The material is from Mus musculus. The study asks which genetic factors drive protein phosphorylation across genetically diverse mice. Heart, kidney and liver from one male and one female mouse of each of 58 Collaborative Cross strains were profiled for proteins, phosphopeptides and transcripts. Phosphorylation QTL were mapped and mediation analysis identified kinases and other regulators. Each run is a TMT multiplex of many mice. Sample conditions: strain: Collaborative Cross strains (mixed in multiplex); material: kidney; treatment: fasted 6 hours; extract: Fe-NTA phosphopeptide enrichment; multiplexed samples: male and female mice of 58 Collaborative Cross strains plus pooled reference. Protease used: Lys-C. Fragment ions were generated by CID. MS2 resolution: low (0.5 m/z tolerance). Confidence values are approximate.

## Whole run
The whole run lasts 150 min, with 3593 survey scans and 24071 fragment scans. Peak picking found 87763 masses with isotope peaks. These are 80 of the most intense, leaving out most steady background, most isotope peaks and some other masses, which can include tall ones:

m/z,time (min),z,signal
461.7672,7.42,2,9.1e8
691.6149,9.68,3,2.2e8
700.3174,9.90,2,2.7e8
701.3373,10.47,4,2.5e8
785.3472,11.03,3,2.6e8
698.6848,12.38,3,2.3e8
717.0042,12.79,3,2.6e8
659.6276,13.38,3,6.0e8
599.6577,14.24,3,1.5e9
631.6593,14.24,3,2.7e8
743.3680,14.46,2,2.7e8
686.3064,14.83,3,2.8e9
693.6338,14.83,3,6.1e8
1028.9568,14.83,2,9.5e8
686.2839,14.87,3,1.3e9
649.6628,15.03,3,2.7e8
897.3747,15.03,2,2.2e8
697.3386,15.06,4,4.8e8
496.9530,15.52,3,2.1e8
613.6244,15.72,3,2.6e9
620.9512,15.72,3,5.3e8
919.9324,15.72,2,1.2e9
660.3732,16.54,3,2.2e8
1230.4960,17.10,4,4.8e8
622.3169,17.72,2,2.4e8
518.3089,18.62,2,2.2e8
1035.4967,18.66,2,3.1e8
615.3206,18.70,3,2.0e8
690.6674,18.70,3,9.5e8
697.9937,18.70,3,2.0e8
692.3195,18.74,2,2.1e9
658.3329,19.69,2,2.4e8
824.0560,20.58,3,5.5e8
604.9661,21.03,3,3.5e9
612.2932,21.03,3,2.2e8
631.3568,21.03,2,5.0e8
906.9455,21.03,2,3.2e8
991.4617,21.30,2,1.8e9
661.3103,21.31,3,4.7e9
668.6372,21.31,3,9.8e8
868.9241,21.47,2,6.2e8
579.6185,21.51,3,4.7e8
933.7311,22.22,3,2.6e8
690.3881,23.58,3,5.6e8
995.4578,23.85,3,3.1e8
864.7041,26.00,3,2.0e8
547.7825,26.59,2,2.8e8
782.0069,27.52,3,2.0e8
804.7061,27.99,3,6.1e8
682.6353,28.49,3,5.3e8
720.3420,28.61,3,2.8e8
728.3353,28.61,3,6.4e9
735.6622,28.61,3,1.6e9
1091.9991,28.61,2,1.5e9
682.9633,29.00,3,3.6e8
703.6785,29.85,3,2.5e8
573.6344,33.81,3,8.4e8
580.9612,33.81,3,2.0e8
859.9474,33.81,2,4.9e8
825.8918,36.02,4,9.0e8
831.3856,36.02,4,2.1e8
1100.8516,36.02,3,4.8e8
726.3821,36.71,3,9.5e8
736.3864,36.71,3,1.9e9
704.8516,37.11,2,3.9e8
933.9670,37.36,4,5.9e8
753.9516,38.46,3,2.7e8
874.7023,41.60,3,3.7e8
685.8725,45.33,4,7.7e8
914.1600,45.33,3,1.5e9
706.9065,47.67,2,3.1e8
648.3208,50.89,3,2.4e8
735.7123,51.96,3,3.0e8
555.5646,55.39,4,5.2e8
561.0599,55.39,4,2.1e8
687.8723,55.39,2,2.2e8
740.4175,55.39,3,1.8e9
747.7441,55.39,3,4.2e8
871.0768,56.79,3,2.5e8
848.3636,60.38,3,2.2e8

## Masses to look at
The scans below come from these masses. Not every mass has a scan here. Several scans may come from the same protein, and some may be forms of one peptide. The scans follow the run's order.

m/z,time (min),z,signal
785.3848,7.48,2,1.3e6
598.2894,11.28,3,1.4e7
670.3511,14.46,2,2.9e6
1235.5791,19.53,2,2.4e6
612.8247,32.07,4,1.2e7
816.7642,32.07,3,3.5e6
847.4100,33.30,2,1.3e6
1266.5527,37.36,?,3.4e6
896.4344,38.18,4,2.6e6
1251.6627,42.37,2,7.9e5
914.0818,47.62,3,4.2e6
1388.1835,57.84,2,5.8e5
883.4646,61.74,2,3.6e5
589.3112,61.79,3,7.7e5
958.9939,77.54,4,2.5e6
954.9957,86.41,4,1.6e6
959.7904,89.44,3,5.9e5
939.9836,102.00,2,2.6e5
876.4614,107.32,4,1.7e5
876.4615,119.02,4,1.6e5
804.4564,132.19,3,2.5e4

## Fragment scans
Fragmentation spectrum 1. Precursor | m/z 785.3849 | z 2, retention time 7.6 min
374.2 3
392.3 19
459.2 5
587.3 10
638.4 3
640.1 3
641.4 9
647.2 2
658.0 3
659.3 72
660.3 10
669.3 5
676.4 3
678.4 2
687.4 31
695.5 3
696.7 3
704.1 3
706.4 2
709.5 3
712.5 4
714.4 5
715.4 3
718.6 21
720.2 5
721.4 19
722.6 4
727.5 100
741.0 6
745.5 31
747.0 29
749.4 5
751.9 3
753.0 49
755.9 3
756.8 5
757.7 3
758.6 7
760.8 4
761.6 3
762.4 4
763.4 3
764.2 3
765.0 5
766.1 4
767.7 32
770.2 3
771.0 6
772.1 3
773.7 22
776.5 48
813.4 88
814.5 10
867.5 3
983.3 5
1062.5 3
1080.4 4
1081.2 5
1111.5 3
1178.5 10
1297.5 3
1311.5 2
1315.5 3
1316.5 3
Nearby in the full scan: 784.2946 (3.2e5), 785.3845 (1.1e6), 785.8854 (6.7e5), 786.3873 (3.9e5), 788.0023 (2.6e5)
Candidate peptides:
- (+304.21)-SPST(+79.97)PEQGVQR (likely, 75%)
- (+304.21)-SPS(+79.97)TPEQGVQR (unlikely, 20%)
These differ only in where the modification sits.
From: Protein Aster-B (Gramd1b, Q80TI0)
Assignments for the leading candidate:
| m/z | ion |
|---|---|
| 392.3 | b1 |
| 459.2 | y4 |
| 587.3 | y5 |
| 659.3 | b4-H3PO4 |
| 660.3 | b4-H3PO4 iso1 |
| 776.5 | prec-H2O++ |
| 813.4 | y7 |
| 814.5 | y7 iso1 |
| 1111.5 | b7 |
| 1178.5 | y10 |
| 1297.5 | b10-H3PO4 |

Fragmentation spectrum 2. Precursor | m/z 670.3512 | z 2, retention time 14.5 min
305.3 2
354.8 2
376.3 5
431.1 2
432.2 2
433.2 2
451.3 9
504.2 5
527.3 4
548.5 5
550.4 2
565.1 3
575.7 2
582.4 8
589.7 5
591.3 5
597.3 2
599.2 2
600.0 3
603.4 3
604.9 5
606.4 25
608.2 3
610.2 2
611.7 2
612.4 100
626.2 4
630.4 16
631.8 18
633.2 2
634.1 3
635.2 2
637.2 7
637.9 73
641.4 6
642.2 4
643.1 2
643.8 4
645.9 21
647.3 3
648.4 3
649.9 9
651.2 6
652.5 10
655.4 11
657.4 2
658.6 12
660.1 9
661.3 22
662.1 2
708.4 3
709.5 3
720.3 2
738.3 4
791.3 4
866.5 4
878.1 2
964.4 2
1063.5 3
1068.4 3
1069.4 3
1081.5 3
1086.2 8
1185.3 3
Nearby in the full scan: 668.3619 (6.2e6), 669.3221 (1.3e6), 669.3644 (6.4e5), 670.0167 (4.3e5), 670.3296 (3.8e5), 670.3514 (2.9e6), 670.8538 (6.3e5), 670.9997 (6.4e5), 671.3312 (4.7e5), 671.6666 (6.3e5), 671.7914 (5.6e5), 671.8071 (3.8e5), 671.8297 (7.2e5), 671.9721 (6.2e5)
Candidate peptides:
- (+304.21)-AGASS(+79.97)MK(+304.21) (probable, 85%)
From: Sorting nexin-9 (Snx9, Q91VH2)
Assignments:
| m/z | ion |
|---|---|
| 376.3 | b1 |
| 451.3 | y1 |
| 504.2 | b3 |
| 582.4 | y2 |
| 591.3 | b4 |
| 651.2 | y3-H3PO4 |
| 661.3 | prec-H2O++ |
| 738.3 | y4-H3PO4 |
| 791.3 | b6-H3PO4 |
| 866.5 | y6-H3PO4 |
| 964.4 | y6 |

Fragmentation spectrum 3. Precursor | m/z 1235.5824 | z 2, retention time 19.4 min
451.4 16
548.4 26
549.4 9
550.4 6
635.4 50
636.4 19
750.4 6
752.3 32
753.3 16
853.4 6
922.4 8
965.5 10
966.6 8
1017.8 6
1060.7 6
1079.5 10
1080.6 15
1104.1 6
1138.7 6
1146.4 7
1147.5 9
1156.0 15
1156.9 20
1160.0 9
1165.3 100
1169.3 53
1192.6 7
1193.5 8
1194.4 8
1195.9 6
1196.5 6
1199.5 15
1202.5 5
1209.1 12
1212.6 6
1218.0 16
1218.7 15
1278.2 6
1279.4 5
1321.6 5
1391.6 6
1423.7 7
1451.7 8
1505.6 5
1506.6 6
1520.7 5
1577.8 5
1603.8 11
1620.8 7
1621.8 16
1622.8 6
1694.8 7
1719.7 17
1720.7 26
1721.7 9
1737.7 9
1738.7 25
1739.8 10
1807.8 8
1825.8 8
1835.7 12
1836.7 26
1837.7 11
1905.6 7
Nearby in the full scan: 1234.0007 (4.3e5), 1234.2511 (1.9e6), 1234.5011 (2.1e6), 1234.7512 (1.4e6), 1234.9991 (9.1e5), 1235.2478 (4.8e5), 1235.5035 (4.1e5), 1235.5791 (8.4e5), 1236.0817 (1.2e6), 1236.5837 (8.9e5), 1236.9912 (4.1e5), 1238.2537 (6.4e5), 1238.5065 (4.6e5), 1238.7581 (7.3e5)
Candidate peptides:
- (+304.21)-SASSDTS(+79.97)EELNSQDSPK(+304.21) (probable, 90%)
- (+304.21)-SASSDT(+79.97)SEELNSQDSPK(+304.21) (unlikely, 10%)
These differ only in where the modification sits.
From: Na(+)/H(+) exchange regulatory cofactor NHE-RF1 (Nherf1, P70441)
Assignments for the leading candidate:
| m/z | ion |
|---|---|
| 451.4 | y1 |
| 548.4 | y2 |
| 549.4 | y2 iso1 |
| 635.4 | y3 |
| 636.4 | y3 iso1 |
| 750.4 | y4 |
| 752.3 | b5 |
| 753.3 | b5 iso1 |
| 853.4 | b6 |
| 922.4 | b7-H3PO4 |
| 965.5 | y6 |
| 1079.5 | y7 |
| 1192.6 | y8 |
| 1321.6 | y9 |
| 1391.6 | b10 |
| 1505.6 | b11 |
| 1620.8 | y12-H3PO4 |
| 1622.8 | b13-H3PO4 |
| 1720.7 | b13 |
| 1721.7 | b13 iso1 |
| 1737.7 | b14-H3PO4 |
| 1807.8 | a14 |
| 1835.7 | b14 |
| 1905.6 | b15-NH3 |

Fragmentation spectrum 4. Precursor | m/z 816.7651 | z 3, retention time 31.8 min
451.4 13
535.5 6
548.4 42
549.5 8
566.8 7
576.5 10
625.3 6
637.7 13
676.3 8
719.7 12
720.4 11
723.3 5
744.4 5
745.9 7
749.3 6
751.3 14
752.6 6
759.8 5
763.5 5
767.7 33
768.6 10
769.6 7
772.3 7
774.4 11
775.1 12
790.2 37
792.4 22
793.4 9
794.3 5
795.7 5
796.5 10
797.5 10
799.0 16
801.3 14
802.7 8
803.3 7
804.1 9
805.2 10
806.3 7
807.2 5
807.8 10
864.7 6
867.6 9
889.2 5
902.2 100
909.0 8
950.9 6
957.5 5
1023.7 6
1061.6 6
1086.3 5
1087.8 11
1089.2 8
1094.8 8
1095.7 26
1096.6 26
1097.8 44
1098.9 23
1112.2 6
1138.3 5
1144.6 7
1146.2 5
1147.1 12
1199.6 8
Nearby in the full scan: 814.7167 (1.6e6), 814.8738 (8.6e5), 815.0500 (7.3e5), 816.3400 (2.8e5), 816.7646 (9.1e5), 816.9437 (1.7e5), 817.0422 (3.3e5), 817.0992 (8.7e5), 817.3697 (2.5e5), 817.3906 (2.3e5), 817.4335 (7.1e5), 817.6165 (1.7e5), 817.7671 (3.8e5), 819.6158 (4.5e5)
Candidate peptides:
- (+304.21)-TESTYLAEIHRQS(+79.97)PK(+304.21) (confident, 99%)
From: Protein Aster-B (Gramd1b, Q80TI0)
Assignments:
| m/z | ion |
|---|---|
| 451.4 | y1 |
| 535.5 | b2 |
| 548.4 | y2 |
| 549.5 | y2 iso1 |
| 576.5 | y7-H3PO4++ |
| 625.3 | y7++ |
| 723.3 | b4 |
| 867.6 | b12++ |
| 902.2 | b13-H3PO4++ |
| 957.5 | y13++ |
| 1199.6 | b8 |

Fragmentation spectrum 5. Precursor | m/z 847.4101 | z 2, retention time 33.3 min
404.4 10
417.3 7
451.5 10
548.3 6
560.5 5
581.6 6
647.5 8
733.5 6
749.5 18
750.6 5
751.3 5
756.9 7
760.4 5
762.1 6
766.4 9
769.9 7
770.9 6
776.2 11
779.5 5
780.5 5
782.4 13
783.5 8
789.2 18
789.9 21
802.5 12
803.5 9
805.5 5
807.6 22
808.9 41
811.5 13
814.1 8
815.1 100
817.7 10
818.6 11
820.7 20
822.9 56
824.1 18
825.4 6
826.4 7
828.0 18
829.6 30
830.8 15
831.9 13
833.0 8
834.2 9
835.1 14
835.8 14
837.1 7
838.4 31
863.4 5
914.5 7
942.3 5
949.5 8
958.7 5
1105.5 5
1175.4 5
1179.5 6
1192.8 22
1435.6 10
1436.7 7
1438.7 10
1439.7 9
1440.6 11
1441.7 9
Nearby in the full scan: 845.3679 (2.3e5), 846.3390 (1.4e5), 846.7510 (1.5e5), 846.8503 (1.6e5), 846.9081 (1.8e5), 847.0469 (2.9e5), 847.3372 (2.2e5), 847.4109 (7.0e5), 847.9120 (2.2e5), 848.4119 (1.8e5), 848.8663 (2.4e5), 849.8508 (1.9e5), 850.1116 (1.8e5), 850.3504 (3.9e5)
Candidate peptides:
- (+304.21)-VSNQSFT(+79.97)EIER (possible, 60%)
- (+304.21)-VSNQS(+79.97)FTEIER (unlikely, 30%)
These differ only in where the modification sits.
From: ADP-ribosylation factor GTPase-activating protein 2 (Arfgap2, Q99K28)
Assignments for the leading candidate:
| m/z | ion |
|---|---|
| 404.4 | b1 |
| 417.3 | y3 |
| 733.5 | b4 |
| 776.2 | y6-H3PO4 |
| 802.5 | b5-H2O |
| 838.4 | prec-H2O++ |
| 863.4 | y7-H3PO4 |
| 949.5 | b6-H2O |
| 1105.5 | y9-H3PO4 |
| 1179.5 | b8-H3PO4 |

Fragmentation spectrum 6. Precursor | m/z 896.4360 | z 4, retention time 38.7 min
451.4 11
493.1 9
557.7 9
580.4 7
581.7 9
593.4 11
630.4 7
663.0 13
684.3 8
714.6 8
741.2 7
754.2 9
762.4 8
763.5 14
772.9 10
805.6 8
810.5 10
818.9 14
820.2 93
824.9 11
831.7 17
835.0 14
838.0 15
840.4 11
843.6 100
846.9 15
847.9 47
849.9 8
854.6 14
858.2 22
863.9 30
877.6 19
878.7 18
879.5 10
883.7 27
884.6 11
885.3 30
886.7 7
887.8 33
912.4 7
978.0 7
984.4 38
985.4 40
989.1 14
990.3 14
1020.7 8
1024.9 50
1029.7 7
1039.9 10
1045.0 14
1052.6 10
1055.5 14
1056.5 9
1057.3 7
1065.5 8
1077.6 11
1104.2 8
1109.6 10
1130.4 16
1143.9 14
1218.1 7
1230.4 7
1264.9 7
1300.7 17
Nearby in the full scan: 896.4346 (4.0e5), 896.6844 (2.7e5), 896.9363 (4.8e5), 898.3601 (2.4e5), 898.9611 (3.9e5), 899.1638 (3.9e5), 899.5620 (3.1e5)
Candidate peptides: unidentified

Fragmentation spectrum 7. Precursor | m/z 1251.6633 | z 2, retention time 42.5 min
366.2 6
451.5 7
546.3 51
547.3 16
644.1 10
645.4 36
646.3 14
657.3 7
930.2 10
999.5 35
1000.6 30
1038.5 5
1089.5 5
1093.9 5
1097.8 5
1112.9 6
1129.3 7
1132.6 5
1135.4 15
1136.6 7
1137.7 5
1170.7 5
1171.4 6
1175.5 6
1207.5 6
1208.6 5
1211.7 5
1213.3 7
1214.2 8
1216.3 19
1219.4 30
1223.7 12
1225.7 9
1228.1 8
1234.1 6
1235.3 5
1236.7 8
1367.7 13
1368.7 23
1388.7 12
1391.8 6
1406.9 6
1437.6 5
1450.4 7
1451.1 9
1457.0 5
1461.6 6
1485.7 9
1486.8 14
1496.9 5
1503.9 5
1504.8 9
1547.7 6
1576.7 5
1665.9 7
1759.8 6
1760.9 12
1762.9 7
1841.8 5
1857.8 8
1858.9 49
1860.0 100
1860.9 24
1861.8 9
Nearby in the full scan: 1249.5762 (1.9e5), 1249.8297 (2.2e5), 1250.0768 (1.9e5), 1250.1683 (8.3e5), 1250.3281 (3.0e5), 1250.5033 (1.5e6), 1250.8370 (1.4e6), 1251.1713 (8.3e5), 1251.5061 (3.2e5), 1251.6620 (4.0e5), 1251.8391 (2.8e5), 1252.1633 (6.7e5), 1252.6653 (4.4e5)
Candidate peptides:
- (+304.21)-SAT(+79.97)PPPAEPASLPQEPPK(+304.21) (possible, 55%)
- (+304.21)-S(+79.97)ATPPPAEPASLPQEPPK(+304.21) (unlikely, 35%)
These differ only in where the modification sits.
From: Ras GTPase-activating protein-binding protein 2 (G3bp2, Q3U931)
Assignments for the leading candidate:
| m/z | ion |
|---|---|
| 546.3 | b3-H3PO4 |
| 547.3 | b3-H3PO4 iso1 |
| 644.1 | b3 |
| 645.4 | y3 |
| 646.3 | y3 iso1 |
| 930.2 | y15++ |
| 999.5 | y6 |
| 1135.4 | b8 |
| 1136.6 | b8 iso1 |
| 1367.7 | y10 |
| 1485.7 | b12-H2O |
| 1759.8 | b15-H3PO4 |
| 1841.8 | y15-NH3 |
| 1857.8 | b15 |
| 1858.9 | y15 |

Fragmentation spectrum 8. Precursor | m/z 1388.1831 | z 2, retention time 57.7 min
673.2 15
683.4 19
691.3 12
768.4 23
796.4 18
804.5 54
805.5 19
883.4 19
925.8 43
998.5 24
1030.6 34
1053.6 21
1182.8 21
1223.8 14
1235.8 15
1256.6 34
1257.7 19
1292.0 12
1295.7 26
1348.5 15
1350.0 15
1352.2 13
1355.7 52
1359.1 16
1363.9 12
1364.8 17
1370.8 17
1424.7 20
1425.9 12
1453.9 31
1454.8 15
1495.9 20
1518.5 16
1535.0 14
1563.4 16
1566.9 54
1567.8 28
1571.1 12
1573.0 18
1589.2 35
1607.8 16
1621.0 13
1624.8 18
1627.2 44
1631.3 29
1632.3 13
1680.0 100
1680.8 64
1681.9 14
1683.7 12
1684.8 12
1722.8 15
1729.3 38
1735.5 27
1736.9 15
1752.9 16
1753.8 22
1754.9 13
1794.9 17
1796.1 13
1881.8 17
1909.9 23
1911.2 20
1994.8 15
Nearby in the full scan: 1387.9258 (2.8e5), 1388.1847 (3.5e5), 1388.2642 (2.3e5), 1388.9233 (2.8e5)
Candidate peptides:
- (+304.21)-QLHIEGASLELS(+79.97)DDDTESK(+304.21) (probable, 95%)
From: Myosin-10 (Myh10, Q61879)
Assignments:
| m/z | ion |
|---|---|
| 683.4 | b3 |
| 768.4 | y4 |
| 796.4 | b4 |
| 883.4 | y5 |
| 925.8 | b5 or y14++ |
| 998.5 | y6 |
| 1053.6 | b7 |
| 1182.8 | y8-H3PO4 |
| 1235.8 | b9-H2O |
| 1295.7 | y9-H3PO4 |
| 1364.8 | b10-H2O |
| 1424.7 | y10-H3PO4 |
| 1495.9 | b11 |
| 1624.8 | y12-H3PO4 |
| 1680.0 | b13-H3PO4 |
| 1680.8 | b13-H3PO4 iso1 |
| 1722.8 | y12 |
| 1752.9 | y14-H3PO4 |
| 1753.8 | y14-H3PO4 iso1 |
| 1794.9 | b14-H3PO4 |
| 1881.8 | y15-H3PO4 |
| 1909.9 | b15-H3PO4 |
| 1994.8 | y16-H3PO4 |

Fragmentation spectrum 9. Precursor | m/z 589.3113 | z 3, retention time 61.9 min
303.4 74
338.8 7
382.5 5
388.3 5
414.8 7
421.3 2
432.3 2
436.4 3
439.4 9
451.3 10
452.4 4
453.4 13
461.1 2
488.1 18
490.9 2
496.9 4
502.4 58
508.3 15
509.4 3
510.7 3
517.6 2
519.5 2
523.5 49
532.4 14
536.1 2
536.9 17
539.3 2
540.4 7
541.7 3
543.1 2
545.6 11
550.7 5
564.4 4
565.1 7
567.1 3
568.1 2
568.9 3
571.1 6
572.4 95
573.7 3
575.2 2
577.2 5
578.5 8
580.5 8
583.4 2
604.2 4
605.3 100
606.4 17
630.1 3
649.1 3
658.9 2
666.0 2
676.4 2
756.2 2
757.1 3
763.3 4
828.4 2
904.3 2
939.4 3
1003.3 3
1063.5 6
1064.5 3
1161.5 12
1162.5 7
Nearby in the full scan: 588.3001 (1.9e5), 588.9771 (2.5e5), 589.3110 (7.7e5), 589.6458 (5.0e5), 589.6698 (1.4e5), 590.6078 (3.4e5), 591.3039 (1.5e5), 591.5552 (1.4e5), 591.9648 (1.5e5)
Candidate peptides:
- (+304.21)-MPS(+79.97)FGVSAPGK(+304.21) (confident, 99%)
From: AHNAK nucleoprotein 2 (Ahnak2, A0A7N9VR94)
Assignments:
| m/z | ion |
|---|---|
| 303.4 | y3++ |
| 436.4 | b1 |
| 451.3 | y1 |
| 452.4 | y1 iso1 |
| 453.4 | b6-H3PO4++ |
| 496.9 | b7-H3PO4++ |
| 502.4 | b6++ |
| 508.3 | y2 |
| 509.4 | y2 iso1 |
| 532.4 | b8-H3PO4++ |
| 536.9 | b7-H2O++ |
| 545.6 | b7++ |
| 572.4 | b8-H2O++ |
| 605.3 | y3 |
| 606.4 | y3 iso1 |
| 666.0 | y10++ |
| 676.4 | y4 |
| 763.3 | y5 |
| 904.3 | b5 |
| 1003.3 | b6 |
| 1063.5 | b8-H3PO4 |
| 1064.5 | b8-H3PO4 iso1 |
| 1161.5 | b8 |
| 1162.5 | b8 iso1 |

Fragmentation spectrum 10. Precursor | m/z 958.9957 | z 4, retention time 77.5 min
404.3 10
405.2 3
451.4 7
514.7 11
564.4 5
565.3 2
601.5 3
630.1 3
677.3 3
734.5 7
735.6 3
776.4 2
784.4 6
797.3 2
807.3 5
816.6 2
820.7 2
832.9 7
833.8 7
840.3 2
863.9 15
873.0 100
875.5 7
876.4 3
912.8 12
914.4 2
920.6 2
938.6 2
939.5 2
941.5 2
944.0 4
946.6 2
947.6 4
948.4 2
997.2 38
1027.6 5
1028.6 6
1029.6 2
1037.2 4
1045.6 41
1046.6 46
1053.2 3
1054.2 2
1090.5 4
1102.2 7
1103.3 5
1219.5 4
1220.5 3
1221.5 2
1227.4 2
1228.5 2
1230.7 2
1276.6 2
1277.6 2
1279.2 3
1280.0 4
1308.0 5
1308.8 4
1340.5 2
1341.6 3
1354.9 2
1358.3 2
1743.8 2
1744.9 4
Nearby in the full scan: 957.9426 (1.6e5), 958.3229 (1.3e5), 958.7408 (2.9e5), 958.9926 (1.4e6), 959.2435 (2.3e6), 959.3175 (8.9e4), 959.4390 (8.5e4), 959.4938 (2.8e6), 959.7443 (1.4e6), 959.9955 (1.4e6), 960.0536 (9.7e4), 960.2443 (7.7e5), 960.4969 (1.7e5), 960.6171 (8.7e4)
Candidate peptides:
- (+304.21)-VPM(+15.99)AGVGGTEGPEQLPAPC(+57.02)PSQTGS(+79.97)PPVGLIK(+304.21) (likely, 75%)
- (+304.21)-VPM(+15.99)AGVGGTEGPEQLPAPC(+57.02)PS(+79.97)QTGSPPVGLIK(+304.21) (unlikely, 15%)
- (+304.21)-VPM(+15.99)AGVGGTEGPEQLPAPC(+57.02)PSQT(+79.97)GSPPVGLIK(+304.21) (unlikely, 10%)
These differ only in where the modification sits.
From: Ataxin-2-like protein (Atxn2l, Q7TQH0)
Assignments for the leading candidate:
| m/z | ion |
|---|---|
| 404.3 | b1 |
| 405.2 | b1 iso1 |
| 451.4 | y1 |
| 514.7 | y7++ |
| 564.4 | y2 |
| 565.3 | y2 iso1 |
| 734.5 | y4 |
| 776.4 | b5 |
| 816.6 | y5-NH3 |
| 832.9 | y13++ |
| 863.9 | y14-H3PO4++ |
| 875.5 | b6 |
| 876.4 | b6 iso1 |
| 912.8 | y14++ or y15-H3PO4++ |
| 947.6 | b17-H2O++ |
| 997.2 | y16++ |
| 1027.6 | y7 |
| 1045.6 | y17++ |
| 1053.2 | y18-H3PO4++ |
| 1090.5 | b9 |
| 1102.2 | y18++ |
| 1219.5 | b10 |
| 1220.5 | b10 iso1 |
| 1276.6 | b11 |
| 1277.6 | b11 iso1 |
| 1279.2 | y21++ |
| 1743.8 | b15 |

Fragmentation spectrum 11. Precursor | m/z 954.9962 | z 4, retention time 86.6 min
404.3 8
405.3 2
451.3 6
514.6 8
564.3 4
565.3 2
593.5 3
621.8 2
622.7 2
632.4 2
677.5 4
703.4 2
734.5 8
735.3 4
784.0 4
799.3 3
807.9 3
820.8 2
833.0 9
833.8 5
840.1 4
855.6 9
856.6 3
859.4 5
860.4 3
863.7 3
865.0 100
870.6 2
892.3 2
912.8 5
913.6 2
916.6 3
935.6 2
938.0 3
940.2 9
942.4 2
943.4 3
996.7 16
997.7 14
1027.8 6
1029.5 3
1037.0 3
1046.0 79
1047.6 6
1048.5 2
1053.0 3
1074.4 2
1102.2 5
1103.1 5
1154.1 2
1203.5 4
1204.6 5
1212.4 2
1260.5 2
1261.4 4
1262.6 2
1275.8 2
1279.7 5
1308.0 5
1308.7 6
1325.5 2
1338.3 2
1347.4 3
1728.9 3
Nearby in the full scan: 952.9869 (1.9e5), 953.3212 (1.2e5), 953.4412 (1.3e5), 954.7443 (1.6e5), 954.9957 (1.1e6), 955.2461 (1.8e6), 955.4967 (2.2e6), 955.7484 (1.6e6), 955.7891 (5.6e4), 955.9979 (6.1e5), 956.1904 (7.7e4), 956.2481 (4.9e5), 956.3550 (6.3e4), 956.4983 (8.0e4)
Candidate peptides:
- (+304.21)-VPMAGVGGTEGPEQLPAPC(+57.02)PSQTGS(+79.97)PPVGLIK(+304.21) (likely, 75%)
- (+304.21)-VPMAGVGGTEGPEQLPAPC(+57.02)PS(+79.97)QTGSPPVGLIK(+304.21) (unlikely, 15%)
- (+304.21)-VPMAGVGGTEGPEQLPAPC(+57.02)PSQT(+79.97)GSPPVGLIK(+304.21) (unlikely, 10%)
These differ only in where the modification sits.
From: Ataxin-2-like protein (Atxn2l, Q7TQH0)
Assignments for the leading candidate:
| m/z | ion |
|---|---|
| 404.3 | b1 |
| 405.3 | b1 iso1 |
| 451.3 | y1 |
| 514.6 | y7++ |
| 564.3 | y2 |
| 565.3 | y2 iso1 |
| 632.4 | b3 |
| 677.5 | y3 |
| 703.4 | b4 |
| 734.5 | y4 |
| 784.0 | y13-H3PO4++ |
| 833.0 | y13++ |
| 855.6 | b15-H2O++ |
| 859.4 | b6 |
| 860.4 | b6 iso1 |
| 916.6 | b7 |
| 1027.8 | y7 |
| 1053.0 | y18-H3PO4++ |
| 1102.2 | y18++ |
| 1203.5 | b10 |
| 1260.5 | b11 |
| 1308.0 | y22++ |

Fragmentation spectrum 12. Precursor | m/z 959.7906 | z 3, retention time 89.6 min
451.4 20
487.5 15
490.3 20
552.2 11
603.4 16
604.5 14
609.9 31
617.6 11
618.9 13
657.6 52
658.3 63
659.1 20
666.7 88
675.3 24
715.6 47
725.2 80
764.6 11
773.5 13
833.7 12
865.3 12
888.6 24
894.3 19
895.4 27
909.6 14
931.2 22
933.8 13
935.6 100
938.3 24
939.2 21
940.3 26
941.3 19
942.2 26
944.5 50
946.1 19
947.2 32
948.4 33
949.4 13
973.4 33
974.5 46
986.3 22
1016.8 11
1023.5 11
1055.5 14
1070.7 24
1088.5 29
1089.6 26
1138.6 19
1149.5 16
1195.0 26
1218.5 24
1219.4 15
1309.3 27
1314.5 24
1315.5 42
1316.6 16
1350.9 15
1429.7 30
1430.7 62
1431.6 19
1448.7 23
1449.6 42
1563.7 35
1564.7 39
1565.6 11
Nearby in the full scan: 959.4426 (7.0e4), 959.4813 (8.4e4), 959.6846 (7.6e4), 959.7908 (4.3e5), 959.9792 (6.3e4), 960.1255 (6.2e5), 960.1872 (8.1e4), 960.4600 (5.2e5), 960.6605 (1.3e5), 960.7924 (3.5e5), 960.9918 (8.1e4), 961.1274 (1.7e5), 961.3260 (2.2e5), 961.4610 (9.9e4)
Candidate peptides:
- (+304.21)-GAGTS(+79.97)LDYSLVDPEDPC(+57.02)ILDISR (possible, 60%)
- (+304.21)-GAGT(+79.97)SLDYSLVDPEDPC(+57.02)ILDISR (unlikely, 35%)
These differ only in where the modification sits.
From: Kelch domain-containing protein 7A (Klhdc7a, A2APT9)
Assignments for the leading candidate:
| m/z | ion |
|---|---|
| 487.5 | y8++ |
| 490.3 | y4 or b3 |
| 603.4 | y5 |
| 658.3 | y11++ |
| 715.6 | y12++ |
| 725.2 | b11++ |
| 773.5 | b6-H3PO4 or b12-H2O++ |
| 865.3 | y15++ |
| 888.6 | b7-H3PO4 |
| 895.4 | b14++ |
| 973.4 | y8 |
| 986.3 | b7 |
| 1088.5 | y9 |
| 1149.5 | b8 |
| 1195.0 | y20++ or b19++ |
| 1218.5 | b9-H2O |
| 1219.4 | b9-H2O iso1 |
| 1314.5 | y11 |
| 1429.7 | y12 |
| 1448.7 | b11 |
| 1563.7 | b12 |
| 1564.7 | b12 iso1 |

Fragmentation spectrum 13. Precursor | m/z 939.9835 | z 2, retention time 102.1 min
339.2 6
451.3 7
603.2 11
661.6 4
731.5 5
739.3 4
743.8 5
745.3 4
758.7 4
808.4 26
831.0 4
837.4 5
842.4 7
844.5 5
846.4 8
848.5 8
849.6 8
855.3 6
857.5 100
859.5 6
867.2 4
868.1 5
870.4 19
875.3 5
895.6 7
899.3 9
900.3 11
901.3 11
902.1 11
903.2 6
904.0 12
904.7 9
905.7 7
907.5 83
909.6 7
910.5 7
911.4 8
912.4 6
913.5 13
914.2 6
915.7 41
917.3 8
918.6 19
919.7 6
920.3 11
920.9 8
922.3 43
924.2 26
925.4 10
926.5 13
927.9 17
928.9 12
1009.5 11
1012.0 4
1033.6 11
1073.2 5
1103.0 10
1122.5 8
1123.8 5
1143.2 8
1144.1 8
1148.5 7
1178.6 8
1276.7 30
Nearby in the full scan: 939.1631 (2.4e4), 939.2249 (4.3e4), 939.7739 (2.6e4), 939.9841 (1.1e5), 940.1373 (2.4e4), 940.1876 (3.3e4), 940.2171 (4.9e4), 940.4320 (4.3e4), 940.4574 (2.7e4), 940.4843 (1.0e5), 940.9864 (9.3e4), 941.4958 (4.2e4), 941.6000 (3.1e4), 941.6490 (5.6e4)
Candidate peptides:
- (+304.21)-SAT(+79.97)LLYDQPLQVF (possible, 40%)
- (+304.21)-S(+79.97)ATLLYDQPLQVF (unlikely, 30%)
These differ only in where the modification sits.
From: Erbin (Erbin, Q80TH2), if the peptide is right
Assignments for the leading candidate:
| m/z | ion |
|---|---|
| 603.2 | y5 |
| 731.5 | y6 |
| 739.3 | b4-H2O |
| 842.4 | a5 |
| 846.4 | y7 |
| 870.4 | b5 |
| 1009.5 | y8 |
| 1033.6 | b6 |
| 1122.5 | y9 |
| 1148.5 | b7 |
| 1178.6 | b8-H3PO4 |
| 1276.7 | b8 |

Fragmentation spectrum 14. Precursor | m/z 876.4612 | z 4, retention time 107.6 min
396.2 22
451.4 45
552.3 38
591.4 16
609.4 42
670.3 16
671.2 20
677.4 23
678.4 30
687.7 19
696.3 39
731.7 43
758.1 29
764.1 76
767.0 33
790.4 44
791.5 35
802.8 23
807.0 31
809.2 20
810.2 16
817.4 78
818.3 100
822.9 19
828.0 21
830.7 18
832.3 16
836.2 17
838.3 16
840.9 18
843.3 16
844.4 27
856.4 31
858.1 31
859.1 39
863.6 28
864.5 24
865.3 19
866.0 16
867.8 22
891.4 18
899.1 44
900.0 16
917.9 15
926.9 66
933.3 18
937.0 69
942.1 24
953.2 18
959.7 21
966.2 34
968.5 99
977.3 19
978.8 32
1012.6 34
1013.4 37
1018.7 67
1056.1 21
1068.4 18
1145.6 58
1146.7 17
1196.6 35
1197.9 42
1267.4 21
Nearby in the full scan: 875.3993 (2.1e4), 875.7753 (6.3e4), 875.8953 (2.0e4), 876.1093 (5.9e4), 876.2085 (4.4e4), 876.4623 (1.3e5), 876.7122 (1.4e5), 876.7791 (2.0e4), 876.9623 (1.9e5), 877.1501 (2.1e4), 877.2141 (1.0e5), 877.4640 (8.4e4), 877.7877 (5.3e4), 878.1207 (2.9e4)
Candidate peptides:
- (+304.21)-SATLLYDQPLQVFTAASSS(+79.97)SELLSGTK(+304.21) (unlikely, 25%)
- (+304.21)-SATLLYDQPLQVFTAASS(+79.97)SSELLSGTK(+304.21) (unlikely, 25%)
- (+304.21)-SATLLYDQPLQVFTAASSSS(+79.97)ELLSGTK(+304.21) (unlikely, 25%)
- (+304.21)-SATLLYDQPLQVFTAAS(+79.97)SSSELLSGTK(+304.21) (unlikely, 10%)
These differ only in where the modification sits.
From: Erbin (Erbin, Q80TH2)
Assignments for the leading candidate:
| m/z | ion |
|---|---|
| 451.4 | y1 |
| 552.3 | y2 |
| 591.4 | y3-H2O |
| 609.4 | y3 |
| 677.4 | b4 |
| 696.3 | y4 |
| 790.4 | b5 |
| 891.4 | b13++ |
| 977.3 | b15++ |
| 1012.6 | b16++ |
| 1056.1 | b17++ |
| 1068.4 | b7 |
| 1196.6 | b8 |

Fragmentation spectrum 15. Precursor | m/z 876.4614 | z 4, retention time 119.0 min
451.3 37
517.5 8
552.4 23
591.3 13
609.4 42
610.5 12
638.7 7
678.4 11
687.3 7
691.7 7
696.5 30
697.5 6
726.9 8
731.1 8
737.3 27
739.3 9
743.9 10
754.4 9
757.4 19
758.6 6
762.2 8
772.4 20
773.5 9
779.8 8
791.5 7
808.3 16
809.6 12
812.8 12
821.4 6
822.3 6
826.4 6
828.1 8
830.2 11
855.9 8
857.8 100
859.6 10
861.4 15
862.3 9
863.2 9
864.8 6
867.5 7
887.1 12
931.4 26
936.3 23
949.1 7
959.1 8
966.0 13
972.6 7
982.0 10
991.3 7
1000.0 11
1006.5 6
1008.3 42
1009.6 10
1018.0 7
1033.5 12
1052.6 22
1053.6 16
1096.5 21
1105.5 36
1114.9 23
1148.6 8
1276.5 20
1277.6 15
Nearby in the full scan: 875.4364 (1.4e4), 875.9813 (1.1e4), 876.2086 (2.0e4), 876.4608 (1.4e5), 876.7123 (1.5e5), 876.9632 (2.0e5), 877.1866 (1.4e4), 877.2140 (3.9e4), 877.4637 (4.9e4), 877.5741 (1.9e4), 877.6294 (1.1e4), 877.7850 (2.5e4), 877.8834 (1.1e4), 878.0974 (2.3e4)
Candidate peptides:
- (+304.21)-S(+79.97)ATLLYDQPLQVFTAASSSSELLSGTK(+304.21) (possible, 50%)
- (+304.21)-SAT(+79.97)LLYDQPLQVFTAASSSSELLSGTK(+304.21) (unlikely, 30%)
- (+304.21)-SATLLY(+79.97)DQPLQVFTAASSSSELLSGTK(+304.21) (unlikely, 5%)
These differ only in where the modification sits.
From: Erbin (Erbin, Q80TH2)
Assignments for the leading candidate:
| m/z | ion |
|---|---|
| 451.3 | y1 |
| 552.4 | y2 |
| 591.3 | y3-H2O |
| 609.4 | y3 |
| 610.5 | y3 iso1 |
| 678.4 | y4-H2O |
| 696.5 | y4 |
| 697.5 | y4 iso1 |
| 739.3 | b4-H2O |
| 757.4 | b4 |
| 772.4 | b5-H3PO4 |
| 773.5 | b5-H3PO4 iso1 |
| 791.5 | y5-H2O |
| 809.6 | y5 |
| 972.6 | b14-H2O++ |
| 982.0 | b14++ |
| 1000.0 | y17-H2O++ |
| 1033.5 | b6 |
| 1052.6 | b16++ |
| 1105.5 | y19-NH3++ or y19-H2O++ |
| 1148.6 | b7 |
| 1276.5 | b8 |
| 1277.6 | b8 iso1 |

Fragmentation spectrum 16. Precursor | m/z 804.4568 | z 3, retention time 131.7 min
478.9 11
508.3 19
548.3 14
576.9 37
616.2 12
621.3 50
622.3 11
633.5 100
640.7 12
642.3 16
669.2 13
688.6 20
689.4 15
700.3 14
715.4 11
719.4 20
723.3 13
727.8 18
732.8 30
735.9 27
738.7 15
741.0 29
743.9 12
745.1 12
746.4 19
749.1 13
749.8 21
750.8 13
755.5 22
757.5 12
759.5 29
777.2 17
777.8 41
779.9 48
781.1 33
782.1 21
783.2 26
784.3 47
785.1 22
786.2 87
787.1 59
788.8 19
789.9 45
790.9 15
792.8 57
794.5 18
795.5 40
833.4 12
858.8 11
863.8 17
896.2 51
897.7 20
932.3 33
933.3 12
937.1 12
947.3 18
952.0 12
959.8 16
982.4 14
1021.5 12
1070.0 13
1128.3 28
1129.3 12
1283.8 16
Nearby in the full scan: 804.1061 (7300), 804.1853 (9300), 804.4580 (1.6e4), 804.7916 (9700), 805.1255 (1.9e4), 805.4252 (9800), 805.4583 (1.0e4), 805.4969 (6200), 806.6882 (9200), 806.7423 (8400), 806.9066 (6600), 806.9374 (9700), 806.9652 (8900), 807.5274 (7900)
Candidate peptides:
- (+304.21)-GTLLPAVLTLPVPDVPQT(+79.97)PV (likely, 65%)
From: Kelch domain-containing protein 7A (Klhdc7a, A2APT9), if the peptide is right
Assignments:
| m/z | ion |
|---|---|
| 548.3 | a3 |
| 621.3 | y5 |
| 633.5 | b10-H2O++ |
| 642.3 | b10++ |
| 779.9 | b13-H2O++ |
| 786.2 | b5 |
| 788.8 | b13++ |
| 896.2 | b15++ |
| 932.3 | y8 |
| 1128.3 | y10 |
| 1129.3 | y10 iso1 |
| 1283.8 | b10 |

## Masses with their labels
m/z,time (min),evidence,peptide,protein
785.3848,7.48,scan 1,(+304.21)-SPST(+79.97)PEQGVQR (site uncertain),Gramd1b
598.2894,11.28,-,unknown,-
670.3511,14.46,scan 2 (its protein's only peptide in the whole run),(+304.21)-AGASS(+79.97)MK(+304.21),Snx9 (rests on one peptide)
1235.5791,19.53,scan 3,(+304.21)-SASSDTS(+79.97)EELNSQDSPK(+304.21) (site uncertain),Nherf1
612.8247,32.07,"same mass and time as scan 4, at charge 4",(+304.21)-TESTYLAEIHRQS(+79.97)PK(+304.21),Gramd1b
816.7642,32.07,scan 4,(+304.21)-TESTYLAEIHRQS(+79.97)PK(+304.21),Gramd1b
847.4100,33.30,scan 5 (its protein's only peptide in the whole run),(+304.21)-VSNQSFT(+79.97)EIER (site uncertain),Arfgap2 (rests on one peptide)
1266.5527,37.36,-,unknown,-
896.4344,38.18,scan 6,unknown,-
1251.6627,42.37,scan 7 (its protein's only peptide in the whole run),(+304.21)-SAT(+79.97)PPPAEPASLPQEPPK(+304.21) (site uncertain),G3bp2 (rests on one peptide)
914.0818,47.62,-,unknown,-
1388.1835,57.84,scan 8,(+304.21)-QLHIEGASLELS(+79.97)DDDTESK(+304.21),Myh10
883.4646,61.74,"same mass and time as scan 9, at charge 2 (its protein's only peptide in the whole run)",(+304.21)-MPS(+79.97)FGVSAPGK(+304.21),Ahnak2 (rests on one peptide)
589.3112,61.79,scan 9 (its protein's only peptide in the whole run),(+304.21)-MPS(+79.97)FGVSAPGK(+304.21),Ahnak2 (rests on one peptide)
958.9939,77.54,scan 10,(+304.21)-VPM(+15.99)AGVGGTEGPEQLPAPC(+57.02)PSQTGS(+79.97)PPVGLIK(+304.21) (site uncertain),Atxn2l
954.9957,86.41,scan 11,(+304.21)-VPMAGVGGTEGPEQLPAPC(+57.02)PSQTGS(+79.97)PPVGLIK(+304.21) (site uncertain),Atxn2l
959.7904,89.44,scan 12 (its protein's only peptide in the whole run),(+304.21)-GAGTS(+79.97)LDYSLVDPEDPC(+57.02)ILDISR (site uncertain),Klhdc7a (rests on one peptide)
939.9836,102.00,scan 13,(+304.21)-SAT(+79.97)LLYDQPLQVF (only a guess),"Erbin, if the peptide is right"
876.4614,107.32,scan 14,(+304.21)-SATLLYDQPLQVFTAASSS(+79.97)SELLSGTK(+304.21) (site uncertain),Erbin
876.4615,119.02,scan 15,(+304.21)-S(+79.97)ATLLYDQPLQVFTAASSSSELLSGTK(+304.21) (site uncertain),Erbin
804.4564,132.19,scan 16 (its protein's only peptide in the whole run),(+304.21)-GTLLPAVLTLPVPDVPQT(+79.97)PV (uncertain),"Klhdc7a, if the peptide is right (rests on one peptide)"

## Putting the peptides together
- Scans 1 and 4: 2 peptides of Protein Aster-B (Gramd1b, Q80TI0). These scans cover residues 53-63 and 538-552 of its 738 residues.